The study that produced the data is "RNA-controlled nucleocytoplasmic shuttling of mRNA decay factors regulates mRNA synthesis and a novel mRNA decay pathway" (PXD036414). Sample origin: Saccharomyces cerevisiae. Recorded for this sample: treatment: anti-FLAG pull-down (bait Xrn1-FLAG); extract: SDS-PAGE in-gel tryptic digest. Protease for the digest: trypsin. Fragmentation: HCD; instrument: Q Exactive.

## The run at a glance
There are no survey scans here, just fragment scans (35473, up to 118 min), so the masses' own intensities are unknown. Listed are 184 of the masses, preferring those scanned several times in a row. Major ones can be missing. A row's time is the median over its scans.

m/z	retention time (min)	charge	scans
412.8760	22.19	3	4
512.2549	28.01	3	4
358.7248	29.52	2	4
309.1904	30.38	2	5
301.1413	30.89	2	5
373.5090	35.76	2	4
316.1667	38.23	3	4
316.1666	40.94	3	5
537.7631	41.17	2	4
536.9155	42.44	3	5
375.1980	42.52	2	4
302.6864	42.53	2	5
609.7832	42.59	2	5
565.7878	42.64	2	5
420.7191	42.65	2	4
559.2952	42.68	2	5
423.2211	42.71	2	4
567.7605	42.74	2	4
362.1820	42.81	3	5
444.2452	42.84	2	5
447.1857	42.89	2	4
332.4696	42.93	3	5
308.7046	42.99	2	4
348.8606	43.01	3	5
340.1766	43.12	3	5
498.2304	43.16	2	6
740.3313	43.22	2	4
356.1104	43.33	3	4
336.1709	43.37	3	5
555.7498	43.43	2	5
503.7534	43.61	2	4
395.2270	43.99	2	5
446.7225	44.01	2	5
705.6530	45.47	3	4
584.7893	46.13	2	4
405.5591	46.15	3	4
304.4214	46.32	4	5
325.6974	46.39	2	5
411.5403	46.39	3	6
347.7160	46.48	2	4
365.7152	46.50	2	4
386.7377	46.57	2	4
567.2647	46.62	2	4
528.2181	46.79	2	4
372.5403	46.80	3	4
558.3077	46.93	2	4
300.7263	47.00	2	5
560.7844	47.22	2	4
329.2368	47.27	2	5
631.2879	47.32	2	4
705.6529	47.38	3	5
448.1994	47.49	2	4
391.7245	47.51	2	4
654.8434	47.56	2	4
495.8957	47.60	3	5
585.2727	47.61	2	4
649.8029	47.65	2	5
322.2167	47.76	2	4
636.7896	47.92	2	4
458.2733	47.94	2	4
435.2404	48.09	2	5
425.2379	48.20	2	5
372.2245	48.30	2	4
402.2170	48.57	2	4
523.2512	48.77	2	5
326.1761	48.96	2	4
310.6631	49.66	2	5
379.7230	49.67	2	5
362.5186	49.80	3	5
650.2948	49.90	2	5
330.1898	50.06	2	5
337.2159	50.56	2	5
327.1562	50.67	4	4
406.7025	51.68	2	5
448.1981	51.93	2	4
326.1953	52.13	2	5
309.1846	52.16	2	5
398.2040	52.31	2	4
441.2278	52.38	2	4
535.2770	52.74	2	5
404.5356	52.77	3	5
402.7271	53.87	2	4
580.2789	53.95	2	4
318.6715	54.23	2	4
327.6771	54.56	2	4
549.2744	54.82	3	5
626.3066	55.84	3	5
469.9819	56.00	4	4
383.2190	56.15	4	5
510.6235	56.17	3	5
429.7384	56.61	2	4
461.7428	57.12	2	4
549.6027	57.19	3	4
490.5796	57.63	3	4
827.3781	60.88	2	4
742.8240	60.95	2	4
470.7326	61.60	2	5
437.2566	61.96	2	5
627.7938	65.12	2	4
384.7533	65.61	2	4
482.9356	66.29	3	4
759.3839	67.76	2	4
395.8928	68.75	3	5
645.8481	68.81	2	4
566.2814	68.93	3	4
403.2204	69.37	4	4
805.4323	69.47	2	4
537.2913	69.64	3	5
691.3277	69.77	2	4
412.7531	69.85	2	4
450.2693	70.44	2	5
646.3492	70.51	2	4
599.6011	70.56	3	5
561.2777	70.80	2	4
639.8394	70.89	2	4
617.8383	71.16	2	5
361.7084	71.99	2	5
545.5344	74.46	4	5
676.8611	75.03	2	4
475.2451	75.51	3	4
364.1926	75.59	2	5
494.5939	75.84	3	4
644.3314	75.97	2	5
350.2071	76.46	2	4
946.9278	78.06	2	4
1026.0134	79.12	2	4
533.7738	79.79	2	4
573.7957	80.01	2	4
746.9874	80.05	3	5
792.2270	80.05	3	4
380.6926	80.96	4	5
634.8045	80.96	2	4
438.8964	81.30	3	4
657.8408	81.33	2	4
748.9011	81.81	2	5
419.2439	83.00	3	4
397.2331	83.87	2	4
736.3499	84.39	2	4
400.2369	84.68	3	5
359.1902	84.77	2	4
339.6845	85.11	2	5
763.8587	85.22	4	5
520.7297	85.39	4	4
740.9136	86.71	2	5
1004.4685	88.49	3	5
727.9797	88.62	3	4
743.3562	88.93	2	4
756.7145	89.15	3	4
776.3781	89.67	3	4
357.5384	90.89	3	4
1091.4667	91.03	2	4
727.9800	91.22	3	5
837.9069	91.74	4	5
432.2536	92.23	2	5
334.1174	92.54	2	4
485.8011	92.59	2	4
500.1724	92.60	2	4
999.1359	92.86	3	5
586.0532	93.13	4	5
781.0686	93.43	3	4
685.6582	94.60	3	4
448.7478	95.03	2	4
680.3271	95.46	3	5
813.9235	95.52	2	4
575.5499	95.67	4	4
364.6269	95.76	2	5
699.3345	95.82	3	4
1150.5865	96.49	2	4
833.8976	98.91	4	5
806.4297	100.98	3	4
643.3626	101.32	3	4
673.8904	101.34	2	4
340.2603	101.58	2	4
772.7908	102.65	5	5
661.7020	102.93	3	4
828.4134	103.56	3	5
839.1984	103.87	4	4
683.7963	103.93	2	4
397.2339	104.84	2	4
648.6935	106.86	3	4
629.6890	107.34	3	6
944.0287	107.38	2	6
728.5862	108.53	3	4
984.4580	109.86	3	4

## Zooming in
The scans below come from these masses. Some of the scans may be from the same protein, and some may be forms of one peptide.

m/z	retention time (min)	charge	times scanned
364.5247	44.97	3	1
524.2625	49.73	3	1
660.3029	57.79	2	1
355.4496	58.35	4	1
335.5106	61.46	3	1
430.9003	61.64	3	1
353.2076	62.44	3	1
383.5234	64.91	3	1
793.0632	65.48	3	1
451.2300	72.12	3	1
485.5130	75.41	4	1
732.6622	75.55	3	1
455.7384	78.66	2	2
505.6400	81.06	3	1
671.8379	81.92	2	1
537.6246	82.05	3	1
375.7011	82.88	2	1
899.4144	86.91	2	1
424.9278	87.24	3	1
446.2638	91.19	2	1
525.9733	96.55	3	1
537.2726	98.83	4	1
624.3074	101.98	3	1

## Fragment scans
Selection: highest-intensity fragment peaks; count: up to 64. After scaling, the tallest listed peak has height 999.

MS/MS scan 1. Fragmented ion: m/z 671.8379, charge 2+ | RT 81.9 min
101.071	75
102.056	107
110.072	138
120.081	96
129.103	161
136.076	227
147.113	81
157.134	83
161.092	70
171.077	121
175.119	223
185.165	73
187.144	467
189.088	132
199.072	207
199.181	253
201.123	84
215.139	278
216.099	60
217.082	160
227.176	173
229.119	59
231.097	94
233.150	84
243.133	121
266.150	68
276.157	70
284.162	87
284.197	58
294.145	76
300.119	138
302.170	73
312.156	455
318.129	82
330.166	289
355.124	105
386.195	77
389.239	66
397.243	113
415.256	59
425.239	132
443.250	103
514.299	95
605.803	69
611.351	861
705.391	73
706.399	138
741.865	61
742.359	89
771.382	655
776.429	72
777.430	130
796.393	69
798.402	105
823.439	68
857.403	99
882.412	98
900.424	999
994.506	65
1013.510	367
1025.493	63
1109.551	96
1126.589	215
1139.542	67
Plausible peptides:
1. ESLIEC[+57.0215]PPLER: 0.99
From: ATP-dependent RNA helicase MAK5 (MAK5, P38112)
Fragment ions:
- a1, 102.056
- y1, 175.119
- a2, 189.088
- b2-H2O, 199.072
- int. LI-CO, 199.181
- int. SL, 201.123
- int. IE-CO, 215.139
- b2, 217.082
- int. LI, 227.176
- int. IE, 243.133
- a3, 302.170
- b3-H2O, 312.156
- b3, 330.166
- y6++, 386.195
- a4, 415.256
- b4-H2O, 425.239
- b4, 443.250
- y4, 514.299
- y5, 611.351
- y6, 771.382
- y7-H2O, 882.412
- y7, 900.424
- y8, 1013.510
- y9, 1126.589

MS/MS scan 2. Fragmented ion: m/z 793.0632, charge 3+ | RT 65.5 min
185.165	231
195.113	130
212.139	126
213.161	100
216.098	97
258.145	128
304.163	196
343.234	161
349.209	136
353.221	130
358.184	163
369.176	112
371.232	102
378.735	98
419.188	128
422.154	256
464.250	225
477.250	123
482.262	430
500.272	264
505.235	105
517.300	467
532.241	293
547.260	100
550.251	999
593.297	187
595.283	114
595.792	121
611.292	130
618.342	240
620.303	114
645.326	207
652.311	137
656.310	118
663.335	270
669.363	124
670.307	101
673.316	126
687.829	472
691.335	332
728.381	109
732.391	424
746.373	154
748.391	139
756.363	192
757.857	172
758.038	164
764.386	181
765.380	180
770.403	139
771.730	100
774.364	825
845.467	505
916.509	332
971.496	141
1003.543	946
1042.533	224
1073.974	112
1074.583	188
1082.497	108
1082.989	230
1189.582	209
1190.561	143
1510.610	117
Plausible peptides:
1. SNRPTITGGSAM[+15.9949]NASALNTPATTK: 0.99
From: SAGA complex/transcription factor TFIID complex subunit TAF12 (TAF12, Q03761)
Fragment ions:
- int. TGG, 216.098
- y3, 349.209
- b3, 358.184
- b10-H2O++, 477.250
- y5-NH3, 500.272
- y5, 517.300
- b12++, 595.283
- y6, 618.342
- b13++, 652.311
- b6, 669.363
- b14++, 687.829
- y7, 732.391
- b16-H2O++, 757.857
- b7, 770.403
- parent-CH4SO+++, 771.730
- y8, 845.467
- y9, 916.509
- b10, 971.496
- y10, 1003.543
- b11, 1042.533
- y11, 1074.583
- b12, 1189.582

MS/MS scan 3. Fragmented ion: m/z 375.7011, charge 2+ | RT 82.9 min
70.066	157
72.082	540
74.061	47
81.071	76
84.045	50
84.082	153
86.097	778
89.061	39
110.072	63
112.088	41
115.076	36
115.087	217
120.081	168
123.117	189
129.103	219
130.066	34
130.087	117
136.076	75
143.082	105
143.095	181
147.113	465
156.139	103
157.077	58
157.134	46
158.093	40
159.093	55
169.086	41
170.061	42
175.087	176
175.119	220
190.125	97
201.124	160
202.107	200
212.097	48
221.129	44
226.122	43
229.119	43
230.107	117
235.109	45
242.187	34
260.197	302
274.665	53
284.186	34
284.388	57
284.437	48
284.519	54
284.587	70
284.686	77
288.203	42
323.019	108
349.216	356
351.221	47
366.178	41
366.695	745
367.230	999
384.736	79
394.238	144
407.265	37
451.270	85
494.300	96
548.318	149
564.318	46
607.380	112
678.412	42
Plausible peptides: no confident match

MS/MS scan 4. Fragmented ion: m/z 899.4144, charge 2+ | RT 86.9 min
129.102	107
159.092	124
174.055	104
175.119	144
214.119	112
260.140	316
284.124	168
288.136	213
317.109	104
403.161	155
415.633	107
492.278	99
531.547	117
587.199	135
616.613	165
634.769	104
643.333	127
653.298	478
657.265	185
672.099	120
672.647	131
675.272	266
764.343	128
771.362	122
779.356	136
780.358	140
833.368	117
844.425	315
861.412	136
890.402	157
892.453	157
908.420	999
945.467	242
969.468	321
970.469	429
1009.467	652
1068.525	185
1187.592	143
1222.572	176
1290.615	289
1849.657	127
Plausible peptides:
1. TWDSNAITPGTPFM[+15.9949]DK picked at isotope +1: 0.90
From: 5'-3' exoribonuclease 2 (RAT1, Q02792)
Fragment ions:
- y1-H2O, 129.102
- immonium W, 159.092
- a2, 260.140
- b2, 288.136
- int. DSN, 317.109
- b3, 403.161
- y5, 653.298
- b6-H2O, 657.265
- b6, 675.272
- y8-CH4SO, 844.425
- parent-NH3++, 890.402
- y8, 908.420
- y9-CH4SO, 945.467
- y9, 1009.467
- y12-NH3, 1290.615

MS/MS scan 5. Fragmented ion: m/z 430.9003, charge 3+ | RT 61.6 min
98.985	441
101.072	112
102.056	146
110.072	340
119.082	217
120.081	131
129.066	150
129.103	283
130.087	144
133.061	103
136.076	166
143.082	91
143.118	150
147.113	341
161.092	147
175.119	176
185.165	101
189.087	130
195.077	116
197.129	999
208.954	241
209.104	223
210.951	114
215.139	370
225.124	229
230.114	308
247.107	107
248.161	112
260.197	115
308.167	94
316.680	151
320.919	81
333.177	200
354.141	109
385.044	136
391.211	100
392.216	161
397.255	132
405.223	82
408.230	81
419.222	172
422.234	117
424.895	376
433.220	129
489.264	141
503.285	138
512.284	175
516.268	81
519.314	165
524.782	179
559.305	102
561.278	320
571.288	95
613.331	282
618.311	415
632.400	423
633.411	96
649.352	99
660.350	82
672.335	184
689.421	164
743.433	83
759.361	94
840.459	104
Plausible peptides:
1. ELAHQVTDHLK: 0.99
From: ATP-dependent RNA helicase MAK5 (MAK5, P38112)
Fragment ions:
- immonium Q, 101.072
- a1, 102.056
- immonium H, 110.072
- y1-H2O, 129.103
- y1-NH3, 130.087
- y1, 147.113
- a2, 215.139
- b2-H2O, 225.124
- y2, 260.197
- int. TDH, 354.141
- y3, 397.255
- parent-H2O+++, 424.895
- b4-H2O, 433.220
- y8++, 489.264
- y4, 512.284
- y9-NH3++, 516.268
- y9++, 524.782
- b5-H2O, 561.278
- y5, 613.331
- b6-H2O, 660.350
- y7, 840.459

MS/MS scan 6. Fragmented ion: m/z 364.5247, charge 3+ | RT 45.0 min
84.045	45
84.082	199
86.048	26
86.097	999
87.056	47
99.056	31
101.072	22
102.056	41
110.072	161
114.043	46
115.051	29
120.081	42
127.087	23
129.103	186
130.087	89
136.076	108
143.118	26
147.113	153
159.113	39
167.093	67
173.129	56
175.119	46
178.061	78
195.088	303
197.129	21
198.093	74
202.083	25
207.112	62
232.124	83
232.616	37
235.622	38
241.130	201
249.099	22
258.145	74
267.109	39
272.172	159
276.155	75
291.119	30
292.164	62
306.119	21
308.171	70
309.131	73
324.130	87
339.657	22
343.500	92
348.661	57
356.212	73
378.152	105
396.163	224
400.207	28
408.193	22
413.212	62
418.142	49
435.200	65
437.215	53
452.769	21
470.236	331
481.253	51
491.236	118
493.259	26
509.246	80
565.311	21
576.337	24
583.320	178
Plausible peptides:
1. GHNSIIGHEK: 0.99
From: ATP-dependent RNA helicase MAK5 (MAK5, P38112)
Fragment ions:
- immonium E-H2O, 84.045
- immonium K-NH3, 84.082
- immonium L/I, 86.097
- immonium N, 87.056
- immonium E, 102.056
- immonium H, 110.072
- y1-H2O, 129.103
- y1-NH3, 130.087
- y1, 147.113
- a2, 167.093
- b2, 195.088
- int. NS, 202.083
- y3++, 207.112
- y4++, 235.622
- int. HE-H2O, 249.099
- y2-H2O, 258.145
- int. HE, 267.109
- y2, 276.155
- b3-H2O, 291.119
- y5++, 292.164
- int. GHE-H2O, 306.119
- int. IGH, 308.171
- b3, 309.131
- int. GHE, 324.130
- b4-H2O, 378.152
- b4, 396.163
- y3, 413.212
- int. IGHE, 437.215
- y4, 470.236
- a5, 481.253
- b5-H2O, 491.236
- b5, 509.246
- y5-H2O, 565.311
- y5, 583.320

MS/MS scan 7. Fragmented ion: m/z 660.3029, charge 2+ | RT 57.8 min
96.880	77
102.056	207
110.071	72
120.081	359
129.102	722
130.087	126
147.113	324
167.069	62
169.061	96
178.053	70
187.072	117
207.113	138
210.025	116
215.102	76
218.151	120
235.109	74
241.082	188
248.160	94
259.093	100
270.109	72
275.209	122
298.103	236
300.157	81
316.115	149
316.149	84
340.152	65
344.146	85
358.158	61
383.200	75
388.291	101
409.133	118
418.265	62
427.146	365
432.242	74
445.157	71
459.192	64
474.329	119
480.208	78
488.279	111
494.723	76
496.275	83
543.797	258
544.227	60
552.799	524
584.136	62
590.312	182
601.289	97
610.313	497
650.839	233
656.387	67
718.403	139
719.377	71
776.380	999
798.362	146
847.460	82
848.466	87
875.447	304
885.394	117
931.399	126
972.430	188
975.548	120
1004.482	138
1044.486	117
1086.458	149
Plausible peptides:
1. EGEEVGEGDSIAK: 0.99
From: Chromatin structure-remodeling complex protein RSC8 (RSC8, P43609)
Fragment ions:
- a1, 102.056
- y1-H2O, 129.102
- y1-NH3, 130.087
- y1, 147.113
- b2-H2O, 169.061
- b2, 187.072
- y2, 218.151
- b3-H2O, 298.103
- b3, 316.115
- int. DSI, 316.149
- y4, 418.265
- b4-H2O, 427.146
- b4, 445.157
- b5, 544.227
- y6, 590.312
- y8, 776.380
- y9, 875.447
- y10, 1004.482

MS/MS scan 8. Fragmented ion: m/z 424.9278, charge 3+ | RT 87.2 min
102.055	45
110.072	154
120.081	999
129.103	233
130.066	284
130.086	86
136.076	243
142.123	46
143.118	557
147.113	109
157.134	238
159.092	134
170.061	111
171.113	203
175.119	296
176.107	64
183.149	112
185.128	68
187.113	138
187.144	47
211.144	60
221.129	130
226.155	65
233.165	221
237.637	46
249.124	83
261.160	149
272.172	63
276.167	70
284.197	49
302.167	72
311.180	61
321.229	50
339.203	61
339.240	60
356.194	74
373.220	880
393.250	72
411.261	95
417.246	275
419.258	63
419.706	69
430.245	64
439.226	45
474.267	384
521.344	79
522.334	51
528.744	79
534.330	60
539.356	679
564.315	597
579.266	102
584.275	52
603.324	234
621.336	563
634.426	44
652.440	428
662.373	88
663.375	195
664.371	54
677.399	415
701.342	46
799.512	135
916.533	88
Plausible peptides:
1. KPISLIFTPTR: 0.99
From: ATP-dependent RNA helicase MAK5 (MAK5, P38112)
Fragment ions:
- immonium F, 120.081
- y1, 175.119
- int. PI-CO, 183.149
- y3++, 187.113
- int. PI, 211.144
- int. FT-CO, 221.129
- b2, 226.155
- int. IF-CO, 233.165
- y4++, 237.637
- int. FT, 249.124
- int. IF, 261.160
- y2, 276.167
- y5-H2O++, 302.167
- b3-H2O, 321.229
- b3, 339.240
- y3-NH3, 356.194
- y3, 373.220
- int. PISL, 411.261
- y4, 474.267
- b5-H2O, 521.344
- b5-NH3, 522.334
- b5, 539.356
- y5-H2O, 603.324
- y5, 621.336
- b6-H2O, 634.426
- b6, 652.440
- b7, 799.512
- y8-H2O, 916.533
Apparently also in the isolation window: GIIFIER (2+, m/z 424.26): b2 171.113, b3 284.197, y3 417.246, y4 564.315, y5 677.399

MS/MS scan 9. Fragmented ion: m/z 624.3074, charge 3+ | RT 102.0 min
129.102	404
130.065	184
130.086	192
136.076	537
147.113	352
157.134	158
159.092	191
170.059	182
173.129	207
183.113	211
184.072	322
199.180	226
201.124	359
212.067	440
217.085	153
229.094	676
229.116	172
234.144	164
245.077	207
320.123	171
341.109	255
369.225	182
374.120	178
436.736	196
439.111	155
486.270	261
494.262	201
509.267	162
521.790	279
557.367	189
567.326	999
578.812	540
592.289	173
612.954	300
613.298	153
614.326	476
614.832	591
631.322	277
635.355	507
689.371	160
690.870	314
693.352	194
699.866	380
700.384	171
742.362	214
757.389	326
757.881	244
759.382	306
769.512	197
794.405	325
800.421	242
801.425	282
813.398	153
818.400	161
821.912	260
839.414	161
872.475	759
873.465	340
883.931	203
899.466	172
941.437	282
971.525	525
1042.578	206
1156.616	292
Plausible peptides:
1. NNEDELNAVIQHLM[+15.9949]SK: 0.99
From: ATP-dependent RNA helicase MAK5 (MAK5, P38112)
Fragment ions:
- y1-H2O, 129.102
- y1-NH3, 130.086
- y1, 147.113
- b2-NH3, 212.067
- b2, 229.094
- y2, 234.144
- int. ED, 245.077
- b3-NH3, 341.109
- int. EDE, 374.120
- y7++, 436.736
- y8++, 486.270
- y4, 494.262
- y9++, 521.790
- y5-CH4SO, 567.326
- y10++, 578.812
- y5, 631.322
- y11++, 635.355
- y12-H2O++, 690.870
- y12++, 699.866
- y6-NH3, 742.362
- y13++, 757.389
- y6, 759.382
- y14-NH3++, 813.398
- y14++, 821.912
- y7, 872.475
- y8, 971.525
- y9, 1042.578
- y10, 1156.616

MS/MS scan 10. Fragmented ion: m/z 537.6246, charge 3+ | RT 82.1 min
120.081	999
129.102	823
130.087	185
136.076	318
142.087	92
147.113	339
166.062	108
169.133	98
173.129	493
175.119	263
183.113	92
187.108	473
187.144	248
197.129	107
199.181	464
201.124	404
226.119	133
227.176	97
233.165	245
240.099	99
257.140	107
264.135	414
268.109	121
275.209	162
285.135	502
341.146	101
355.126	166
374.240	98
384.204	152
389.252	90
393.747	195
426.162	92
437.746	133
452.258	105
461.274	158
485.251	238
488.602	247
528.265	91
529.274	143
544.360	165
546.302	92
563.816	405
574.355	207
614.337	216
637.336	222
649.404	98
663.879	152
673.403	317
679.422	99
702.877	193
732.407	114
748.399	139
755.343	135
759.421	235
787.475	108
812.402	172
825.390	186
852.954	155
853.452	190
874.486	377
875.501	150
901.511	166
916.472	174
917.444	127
Plausible peptides:
1. FHVTPQDIEQLRK: 0.90
From: 5'-3' exoribonuclease 2 (RAT1, Q02792)
Fragment ions:
- immonium F, 120.081
- y1-H2O, 129.102
- y1-NH3, 130.087
- y1, 147.113
- a2, 257.140
- b2, 285.135
- int. PQD, 341.146
- b3, 384.204
- y6++, 393.747
- b4, 485.251
- y12+++, 488.602
- y4, 544.360
- y9++, 563.816
- y10++, 614.337
- y11++, 663.879
- y5, 673.403
- y12++, 732.407
- b7, 825.390
- y7, 901.511

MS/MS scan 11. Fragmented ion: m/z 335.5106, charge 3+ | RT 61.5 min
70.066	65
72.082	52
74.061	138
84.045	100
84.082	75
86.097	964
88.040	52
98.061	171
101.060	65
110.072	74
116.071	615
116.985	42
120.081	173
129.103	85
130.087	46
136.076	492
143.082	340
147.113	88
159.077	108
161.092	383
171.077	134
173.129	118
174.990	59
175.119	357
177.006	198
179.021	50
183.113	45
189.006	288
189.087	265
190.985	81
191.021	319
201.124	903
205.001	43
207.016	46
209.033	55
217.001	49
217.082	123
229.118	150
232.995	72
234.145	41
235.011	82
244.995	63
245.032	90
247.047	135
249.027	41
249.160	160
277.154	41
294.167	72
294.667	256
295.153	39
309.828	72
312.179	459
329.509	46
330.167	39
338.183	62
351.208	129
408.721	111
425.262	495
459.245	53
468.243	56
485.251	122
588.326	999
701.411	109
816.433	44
Plausible peptides:
1. STDIYIHR: 0.99
From: ATP-dependent RNA helicase MAK5 (MAK5, P38112)
Fragment ions:
- immonium T, 74.061
- immonium L/I, 86.097
- immonium D, 88.040
- immonium H, 110.072
- immonium Y, 136.076
- a2, 161.092
- b2-H2O, 171.077
- y1, 175.119
- b2, 189.087
- int. DI-CO, 201.124
- int. TD, 217.082
- int. DI, 229.118
- int. IY-CO, 249.160
- int. IY, 277.154
- y2-H2O, 294.167
- y4++, 294.667
- y2-NH3, 295.153
- y2, 312.179
- parent-H2O+++, 329.509
- int. TDI, 330.167
- y5++, 351.208
- y6++, 408.721
- y3, 425.262
- y7++, 459.245
- y4, 588.326
- y5, 701.411
- y6, 816.433

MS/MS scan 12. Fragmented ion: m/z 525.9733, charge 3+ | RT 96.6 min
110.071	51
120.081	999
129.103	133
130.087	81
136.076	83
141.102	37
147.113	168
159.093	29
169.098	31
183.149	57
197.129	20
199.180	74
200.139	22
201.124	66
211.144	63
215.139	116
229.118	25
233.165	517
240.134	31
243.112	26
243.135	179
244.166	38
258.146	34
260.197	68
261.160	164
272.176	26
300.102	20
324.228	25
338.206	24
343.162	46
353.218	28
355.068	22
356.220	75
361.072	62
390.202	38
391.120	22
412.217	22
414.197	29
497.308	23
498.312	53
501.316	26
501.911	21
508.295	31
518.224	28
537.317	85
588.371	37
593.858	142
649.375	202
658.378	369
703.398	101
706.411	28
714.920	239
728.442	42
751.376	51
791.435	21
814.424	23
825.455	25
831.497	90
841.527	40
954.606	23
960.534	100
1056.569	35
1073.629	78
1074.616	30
Plausible peptides:
1. FLELLEKDNTLIK: 0.99
From: ATP-dependent RNA helicase MAK5 (MAK5, P38112)
Fragment ions:
- immonium F, 120.081
- y1-H2O, 129.103
- y1-NH3, 130.087
- y1, 147.113
- int. TL-H2O, 197.129
- int. TL, 215.139
- a2, 233.165
- int. EK-H2O, 240.134
- int. LE, 243.135
- int. EK, 258.146
- y2, 260.197
- b2, 261.160
- int. LEL-H2O, 338.206
- int. LEL, 356.220
- b3, 390.202
- y9++, 537.317
- y5, 588.371
- y10++, 593.858
- y11-H2O++, 649.375
- y11++, 658.378
- y6, 703.398
- y12-NH3++, 706.411
- y12++, 714.920
- y7, 831.497
- y8, 960.534
- y9, 1073.629

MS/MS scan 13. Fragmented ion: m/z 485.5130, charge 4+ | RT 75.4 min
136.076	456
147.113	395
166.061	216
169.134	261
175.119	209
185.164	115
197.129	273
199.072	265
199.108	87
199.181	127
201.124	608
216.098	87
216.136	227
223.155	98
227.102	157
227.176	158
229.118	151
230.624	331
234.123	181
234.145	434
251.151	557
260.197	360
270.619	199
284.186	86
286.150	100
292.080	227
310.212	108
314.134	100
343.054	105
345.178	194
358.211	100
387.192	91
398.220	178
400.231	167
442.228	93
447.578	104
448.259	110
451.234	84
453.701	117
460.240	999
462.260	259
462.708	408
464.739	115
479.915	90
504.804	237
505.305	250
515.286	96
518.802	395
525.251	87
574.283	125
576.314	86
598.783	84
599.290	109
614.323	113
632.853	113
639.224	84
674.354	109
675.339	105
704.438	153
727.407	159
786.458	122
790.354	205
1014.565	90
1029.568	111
Plausible peptides:
1. IHFNSKPVIIDTNPESK: 0.99
From: ATP-dependent RNA helicase MAK5 (MAK5, P38112)
Fragment ions:
- y1, 147.113
- y2-H2O, 216.136
- a2, 223.155
- y4++, 230.624
- y2, 234.145
- b2, 251.151
- int. PVI, 310.212
- int. PES, 314.134
- y3-H2O, 345.178
- b3, 398.220
- y4-H2O, 442.228
- y4, 460.240
- b8++, 462.260
- b9++, 518.802
- y5, 574.283
- b5, 599.290
- b11++, 632.853
- y6, 675.339
- y7, 790.354

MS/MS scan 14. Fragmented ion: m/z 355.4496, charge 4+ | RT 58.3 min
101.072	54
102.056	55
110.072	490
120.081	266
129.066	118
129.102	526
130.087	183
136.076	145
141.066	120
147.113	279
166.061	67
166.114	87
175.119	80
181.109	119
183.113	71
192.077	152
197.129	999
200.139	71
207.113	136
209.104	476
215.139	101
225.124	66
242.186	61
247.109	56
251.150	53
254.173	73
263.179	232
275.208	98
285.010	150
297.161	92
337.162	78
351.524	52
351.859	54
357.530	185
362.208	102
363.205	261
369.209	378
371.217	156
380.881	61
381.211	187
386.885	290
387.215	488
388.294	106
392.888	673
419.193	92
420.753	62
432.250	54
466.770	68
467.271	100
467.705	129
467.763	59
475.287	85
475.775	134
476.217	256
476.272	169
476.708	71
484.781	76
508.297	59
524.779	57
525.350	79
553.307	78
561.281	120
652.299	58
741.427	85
Relative to scan 5, the neutral mass is about 128.09 Da heavier. Shared peaks include scan 5's y1. Shifted by that mass, divided by the ion's charge: scan 5's y2 to 388.294 (y3 here), y3 to 525.350 (y4 here), y5 to 741.427 (y6 here), y8++ to 553.307 (y9++ here).
Plausible peptides:
1. ELAHQVTDHLKK: 0.99
From: ATP-dependent RNA helicase MAK5 (MAK5, P38112)
Fragment ions:
- immonium Q, 101.072
- a1, 102.056
- immonium H, 110.072
- y1-H2O, 129.102
- y1-NH3, 130.087
- y1, 147.113
- a2, 215.139
- b2-H2O, 225.124
- y4++, 263.179
- y2, 275.208
- int. AHQ, 337.162
- y6-H2O++, 362.208
- y9+++, 369.209
- y6++, 371.217
- y3, 388.294
- y10+++, 392.888
- y7++, 420.753
- y8-H2O++, 475.775
- y8-NH3++, 476.272
- y8++, 484.781
- y4, 525.350
- y9++, 553.307
- b5-H2O, 561.281
- y6, 741.427

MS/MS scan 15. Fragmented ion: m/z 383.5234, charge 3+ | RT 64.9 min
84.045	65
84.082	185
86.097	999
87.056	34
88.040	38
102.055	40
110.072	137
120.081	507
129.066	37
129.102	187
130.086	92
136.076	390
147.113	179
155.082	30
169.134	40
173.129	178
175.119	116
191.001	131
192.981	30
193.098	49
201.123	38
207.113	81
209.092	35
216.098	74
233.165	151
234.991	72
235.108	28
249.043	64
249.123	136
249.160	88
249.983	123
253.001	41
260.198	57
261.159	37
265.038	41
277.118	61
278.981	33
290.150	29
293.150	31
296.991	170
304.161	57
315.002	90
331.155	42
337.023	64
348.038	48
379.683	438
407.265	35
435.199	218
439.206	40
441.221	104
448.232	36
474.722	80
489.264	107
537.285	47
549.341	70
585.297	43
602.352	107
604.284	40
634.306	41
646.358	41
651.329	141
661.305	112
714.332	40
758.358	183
Plausible peptides:
1. LFEPGYHER picked at isotope +1: 0.90
2. SLAYEHIC[+57.0215]R: 0.05
The evidence is split between these peptides.
From: 5'-3' exoribonuclease 2 (RAT1, Q02792)
Fragment ions, assuming the first:
- immonium E-H2O, 84.045
- immonium L/I, 86.097
- immonium E, 102.055
- immonium H, 110.072
- immonium F, 120.081
- immonium Y, 136.076
- int. PG, 155.082
- y1, 175.119
- a2, 233.165
- int. FE-CO, 249.123
- b2, 261.159
- int. FE, 277.118
- y2, 304.161
- y5++, 331.155
- y6++, 379.683
- y7-H2O++, 435.199
- y3, 441.221
- y4, 604.284
- y5, 661.305
- y6, 758.358

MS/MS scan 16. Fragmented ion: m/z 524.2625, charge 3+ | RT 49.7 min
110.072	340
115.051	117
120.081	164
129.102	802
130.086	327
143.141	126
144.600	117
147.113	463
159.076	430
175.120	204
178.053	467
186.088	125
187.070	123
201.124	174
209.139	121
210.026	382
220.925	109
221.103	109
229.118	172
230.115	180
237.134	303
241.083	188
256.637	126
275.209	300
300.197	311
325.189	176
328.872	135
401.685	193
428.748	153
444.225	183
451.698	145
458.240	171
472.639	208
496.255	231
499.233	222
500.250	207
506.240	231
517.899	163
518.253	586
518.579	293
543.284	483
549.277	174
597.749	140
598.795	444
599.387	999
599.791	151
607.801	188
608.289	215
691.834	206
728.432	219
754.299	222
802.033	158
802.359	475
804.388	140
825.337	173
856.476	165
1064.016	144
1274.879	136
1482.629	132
Plausible peptides:
1. QEVEGGDGAEPQVKK: 0.99
From: Chromatin structure-remodeling complex protein RSC8 (RSC8, P43609)
Fragment ions:
- y1-H2O, 129.102
- y1-NH3, 130.086
- y1, 147.113
- a2, 230.115
- b2-NH3, 241.083
- y2, 275.209
- y5++, 300.197
- int. PQV, 325.189
- y8++, 428.748
- parent-H2O+++, 518.253
- parent-NH3+++, 518.579
- y11++, 543.284
- y12-H2O++, 598.795
- y5, 599.387
- y12++, 607.801
- y6, 728.432
- b8-H2O, 754.299
- b9-H2O, 825.337

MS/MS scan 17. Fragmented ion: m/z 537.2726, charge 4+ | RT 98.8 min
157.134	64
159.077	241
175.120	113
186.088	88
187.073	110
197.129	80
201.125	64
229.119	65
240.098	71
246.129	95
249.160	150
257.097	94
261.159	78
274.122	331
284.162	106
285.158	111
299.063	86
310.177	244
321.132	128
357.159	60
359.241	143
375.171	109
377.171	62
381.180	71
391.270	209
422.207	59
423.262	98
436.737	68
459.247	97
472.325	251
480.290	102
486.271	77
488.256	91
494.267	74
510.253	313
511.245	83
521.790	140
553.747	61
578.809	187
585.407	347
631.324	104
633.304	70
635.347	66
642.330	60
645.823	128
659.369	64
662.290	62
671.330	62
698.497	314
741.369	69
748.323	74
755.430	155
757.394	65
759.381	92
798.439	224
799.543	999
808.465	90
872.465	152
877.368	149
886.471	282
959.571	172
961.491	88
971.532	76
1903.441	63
Compared with scan 9, the neutral mass is about 275.16 Da heavier. Recurring here: that scan's y7, y7++, y8, y8++, y9++, y10++, y11++ and y13++.
Plausible peptides:
1. FKNNEDELNAVIQHLM[+15.9949]SK: 0.99
From: ATP-dependent RNA helicase MAK5 (MAK5, P38112)
Fragment ions:
- y3, 381.180
- y7++, 436.737
- y8++, 486.271
- y4, 494.267
- y9++, 521.790
- y10++, 578.809
- y5, 631.324
- b5, 633.304
- y11++, 635.347
- y6-H2O, 741.369
- b6, 748.323
- y13++, 757.394
- y6, 759.381
- y7-CH4SO, 808.465
- y7, 872.465
- b7, 877.368
- y8, 971.532

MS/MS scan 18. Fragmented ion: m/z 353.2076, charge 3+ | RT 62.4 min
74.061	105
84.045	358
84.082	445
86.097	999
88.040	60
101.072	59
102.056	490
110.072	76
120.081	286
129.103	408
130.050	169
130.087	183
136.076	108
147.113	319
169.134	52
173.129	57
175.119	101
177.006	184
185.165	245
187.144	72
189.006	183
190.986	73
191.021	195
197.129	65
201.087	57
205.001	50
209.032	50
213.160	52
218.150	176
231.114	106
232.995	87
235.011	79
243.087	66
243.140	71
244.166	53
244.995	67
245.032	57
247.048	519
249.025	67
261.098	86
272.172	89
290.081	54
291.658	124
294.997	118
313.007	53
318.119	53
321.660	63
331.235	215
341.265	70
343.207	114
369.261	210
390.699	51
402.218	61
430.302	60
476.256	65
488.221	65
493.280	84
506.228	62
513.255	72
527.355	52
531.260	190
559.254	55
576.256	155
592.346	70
Plausible peptides:
1. KIC[+57.0215]EPVLAK: 0.99
From: ATP-dependent RNA helicase MAK5 (MAK5, P38112)
Fragment ions:
- y1++, 74.061
- immonium E-H2O, 84.045
- immonium K-NH3, 84.082
- immonium L/I, 86.097
- immonium E, 102.056
- y1-H2O, 129.103
- y1-NH3, 130.087
- y1, 147.113
- y2, 218.150
- y3, 331.235
- b3, 402.218
- y4, 430.302
- b4-H2O, 513.255
- y5, 527.355
- b4, 531.260

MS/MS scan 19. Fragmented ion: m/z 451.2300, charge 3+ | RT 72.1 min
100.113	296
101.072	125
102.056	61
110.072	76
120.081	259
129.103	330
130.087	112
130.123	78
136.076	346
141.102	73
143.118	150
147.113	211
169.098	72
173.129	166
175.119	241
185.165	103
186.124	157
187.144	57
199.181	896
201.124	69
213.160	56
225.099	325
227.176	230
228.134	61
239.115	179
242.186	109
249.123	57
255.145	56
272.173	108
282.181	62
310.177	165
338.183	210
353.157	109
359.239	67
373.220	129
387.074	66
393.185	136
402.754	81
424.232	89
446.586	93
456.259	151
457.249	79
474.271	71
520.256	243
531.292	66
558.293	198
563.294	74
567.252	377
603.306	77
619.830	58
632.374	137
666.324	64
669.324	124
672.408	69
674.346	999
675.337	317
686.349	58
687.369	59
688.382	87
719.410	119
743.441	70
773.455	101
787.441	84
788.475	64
Plausible peptides:
1. THNVDVQTFYK: 0.90
From: Nuclear polyadenylated RNA-binding protein 3 (NAB3, P38996)
Fragment ions:
- immonium Q, 101.072
- immonium H, 110.072
- immonium F, 120.081
- y1-H2O, 129.103
- y1-NH3, 130.087
- immonium Y, 136.076
- y1, 147.113
- b2, 239.115
- y2, 310.177
- b3, 353.157
- y3, 457.249
- y4, 558.293
- b5, 567.252
- b6, 666.324
- y5-NH3, 669.324
- y5, 686.349

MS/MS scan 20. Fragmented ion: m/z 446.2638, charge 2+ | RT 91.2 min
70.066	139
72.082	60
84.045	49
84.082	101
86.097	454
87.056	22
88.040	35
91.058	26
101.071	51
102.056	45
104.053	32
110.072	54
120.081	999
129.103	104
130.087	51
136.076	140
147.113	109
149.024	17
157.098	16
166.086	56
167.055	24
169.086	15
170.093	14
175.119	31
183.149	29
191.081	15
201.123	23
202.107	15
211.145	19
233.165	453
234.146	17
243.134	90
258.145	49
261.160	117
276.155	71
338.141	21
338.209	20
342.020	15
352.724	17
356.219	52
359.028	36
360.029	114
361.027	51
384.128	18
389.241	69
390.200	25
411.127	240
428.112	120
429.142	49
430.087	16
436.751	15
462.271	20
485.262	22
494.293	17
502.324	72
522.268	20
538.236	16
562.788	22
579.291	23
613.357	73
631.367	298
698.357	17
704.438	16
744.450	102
Relative to scan 12, the neutral mass is about 684.39 Da lighter. Recurring here: scan 12's b2, b3 and y1. Shifted by that mass: scan 12's y8 to 276.155 (y2 here), y9 to 389.241 (y3 here).
Plausible peptides:
1. FLELLEK: 0.99
From: ATP-dependent RNA helicase MAK5 (MAK5, P38112)
Fragment ions:
- immonium E-H2O, 84.045
- immonium K-NH3, 84.082
- immonium L/I, 86.097
- immonium E, 102.056
- immonium F, 120.081
- y1-H2O, 129.103
- y1-NH3, 130.087
- y1, 147.113
- a2, 233.165
- int. LE, 243.134
- y2-H2O, 258.145
- b2, 261.160
- y2, 276.155
- int. LEL-H2O, 338.209
- int. LEL, 356.219
- y3, 389.241
- b3, 390.200
- int. ELLE, 485.262
- y4, 502.324
- y5-H2O, 613.357
- y5, 631.367
- y6, 744.450

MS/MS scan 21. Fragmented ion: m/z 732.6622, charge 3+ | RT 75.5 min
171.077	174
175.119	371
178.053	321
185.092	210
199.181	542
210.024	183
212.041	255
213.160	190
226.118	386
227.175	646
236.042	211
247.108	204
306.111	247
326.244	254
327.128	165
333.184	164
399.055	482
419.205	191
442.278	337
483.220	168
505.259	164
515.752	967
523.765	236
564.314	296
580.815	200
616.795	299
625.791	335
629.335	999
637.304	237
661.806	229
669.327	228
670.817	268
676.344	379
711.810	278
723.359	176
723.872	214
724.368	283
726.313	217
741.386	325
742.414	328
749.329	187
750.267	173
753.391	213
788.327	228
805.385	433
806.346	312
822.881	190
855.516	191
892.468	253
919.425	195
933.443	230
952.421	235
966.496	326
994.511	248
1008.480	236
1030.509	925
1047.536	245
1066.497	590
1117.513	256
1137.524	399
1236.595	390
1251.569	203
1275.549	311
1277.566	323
Plausible peptides:
1. AGSEGVSAM[+15.9949]IC[+57.0215]SPQESM[+15.9949]GPLR: 0.90
From: ATP-dependent RNA helicase MAK5 (MAK5, P38112)
Fragment ions:
- y1, 175.119
- int. SAM[+15.9949], 306.111
- b4-H2O, 327.128
- y4, 442.278
- b6-H2O, 483.220
- y9++, 515.752
- y6, 676.344
- y7-CH4SO, 741.386
- b9-H2O, 788.327
- y7, 805.385
- b9, 806.346
- b10, 919.425
- y8, 933.443
- y9-CH4SO, 966.496
- y9, 1030.509
- y10, 1117.513
- y11, 1277.566

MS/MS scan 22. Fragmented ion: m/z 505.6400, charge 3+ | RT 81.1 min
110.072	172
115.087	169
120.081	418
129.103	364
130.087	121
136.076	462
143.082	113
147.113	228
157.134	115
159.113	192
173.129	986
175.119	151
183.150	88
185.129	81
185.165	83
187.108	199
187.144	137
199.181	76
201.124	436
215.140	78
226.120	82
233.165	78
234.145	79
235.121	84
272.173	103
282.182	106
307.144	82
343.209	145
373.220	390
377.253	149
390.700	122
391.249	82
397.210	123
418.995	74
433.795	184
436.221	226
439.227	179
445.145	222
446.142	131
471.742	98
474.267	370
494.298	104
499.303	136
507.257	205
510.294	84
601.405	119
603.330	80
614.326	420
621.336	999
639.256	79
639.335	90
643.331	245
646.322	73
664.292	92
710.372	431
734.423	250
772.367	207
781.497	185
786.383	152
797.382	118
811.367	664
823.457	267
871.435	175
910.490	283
Compared with scan 8, the neutral mass is about 242.14 Da heavier. The peaks in common include scan 8's y1, y3, y4 and y5. Shifted by that mass: scan 8's b5 to 781.497 (b7 here).
Plausible peptides:
1. NKKPISLIFTPTR: 0.90
From: ATP-dependent RNA helicase MAK5 (MAK5, P38112)
Fragment ions:
- immonium F, 120.081
- y1, 175.119
- b2-NH3, 226.120
- y3, 373.220
- b7++, 391.249
- y4, 474.267
- y5-H2O, 603.330
- y5, 621.336
- y6, 734.423
- b7, 781.497

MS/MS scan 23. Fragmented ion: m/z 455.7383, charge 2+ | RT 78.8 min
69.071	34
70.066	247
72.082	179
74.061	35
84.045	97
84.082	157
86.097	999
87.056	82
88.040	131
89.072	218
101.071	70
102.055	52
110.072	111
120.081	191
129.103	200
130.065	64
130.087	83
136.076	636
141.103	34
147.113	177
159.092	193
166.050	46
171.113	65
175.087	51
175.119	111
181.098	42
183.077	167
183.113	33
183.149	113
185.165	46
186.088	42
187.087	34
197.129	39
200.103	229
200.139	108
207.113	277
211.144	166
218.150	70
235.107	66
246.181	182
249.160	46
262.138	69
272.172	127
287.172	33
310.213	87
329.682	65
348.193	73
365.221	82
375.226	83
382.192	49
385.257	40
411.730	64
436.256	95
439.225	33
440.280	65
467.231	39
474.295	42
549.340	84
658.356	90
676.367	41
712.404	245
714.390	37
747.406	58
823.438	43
Plausible peptides:
1. SFLTNNSK: 0.90
From: F-actin capping regulator BSP1 (BSP1, Q06604)
Fragment ions:
- immonium T, 74.061
- immonium K-NH3, 84.082
- immonium L/I, 86.097
- immonium N, 87.056
- immonium F, 120.081
- y1-H2O, 129.103
- y1-NH3, 130.087
- y1, 147.113
- a2, 207.113
- b2, 235.107
- y6-H2O++, 329.682
- b3, 348.193
- y6-H2O, 658.356
- y6, 676.367
- y7, 823.438
Apparently also in the isolation window: AQYLAFAK (2+, m/z 456.25): b2 200.103, y2 218.150, y3 365.221, y4 436.256, y5 549.340, y6 712.404

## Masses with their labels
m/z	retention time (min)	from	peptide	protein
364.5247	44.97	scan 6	GHNSIIGHEK	MAK5
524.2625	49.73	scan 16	QEVEGGDGAEPQVKK	RSC8
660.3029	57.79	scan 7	EGEEVGEGDSIAK	RSC8
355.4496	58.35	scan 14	ELAHQVTDHLKK	MAK5
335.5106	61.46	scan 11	STDIYIHR	MAK5
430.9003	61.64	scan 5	ELAHQVTDHLK	MAK5
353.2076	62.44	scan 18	KIC[+57.0215]EPVLAK	MAK5
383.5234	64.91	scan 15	LFEPGYHER picked at isotope +1	RAT1
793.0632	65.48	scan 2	SNRPTITGGSAM[+15.9949]NASALNTPATTK	TAF12
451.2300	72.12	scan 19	THNVDVQTFYK	NAB3
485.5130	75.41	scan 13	IHFNSKPVIIDTNPESK	MAK5
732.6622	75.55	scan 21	AGSEGVSAM[+15.9949]IC[+57.0215]SPQESM[+15.9949]GPLR	MAK5
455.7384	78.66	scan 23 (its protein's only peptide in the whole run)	SFLTNNSK	BSP1 (rests on one peptide)
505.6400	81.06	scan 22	NKKPISLIFTPTR	MAK5
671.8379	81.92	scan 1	ESLIEC[+57.0215]PPLER	MAK5
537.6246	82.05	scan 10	FHVTPQDIEQLRK	RAT1
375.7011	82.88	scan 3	unlabelled	-
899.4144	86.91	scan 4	TWDSNAITPGTPFM[+15.9949]DK picked at isotope +1	RAT1
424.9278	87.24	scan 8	KPISLIFTPTR	MAK5
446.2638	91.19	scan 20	FLELLEK	MAK5
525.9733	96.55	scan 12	FLELLEKDNTLIK	MAK5
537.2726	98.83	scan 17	FKNNEDELNAVIQHLM[+15.9949]SK	MAK5
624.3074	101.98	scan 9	NNEDELNAVIQHLM[+15.9949]SK	MAK5

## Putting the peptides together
- Scans 1, 5, 6, 8, 9, 11, 12, 13, 14, 17, 18, 20, 21 and 22: 14 peptides of ATP-dependent RNA helicase MAK5 (MAK5, P38112). These scans cover residues 241-273, 310-322, 400-434, 441-451, 559-566, 573-593 and 749-758 of its 773 residues.
- Scans 4, 10 and 15: 3 peptides of 5'-3' exoribonuclease 2 (RAT1, Q02792). These scans cover residues 154-169, 599-607 and 613-625 of its 1006 residues.
- Scans 7 and 16: 2 peptides of Chromatin structure-remodeling complex protein RSC8 (RSC8, P43609). These scans cover residues 208-222 and 534-546 of its 557 residues.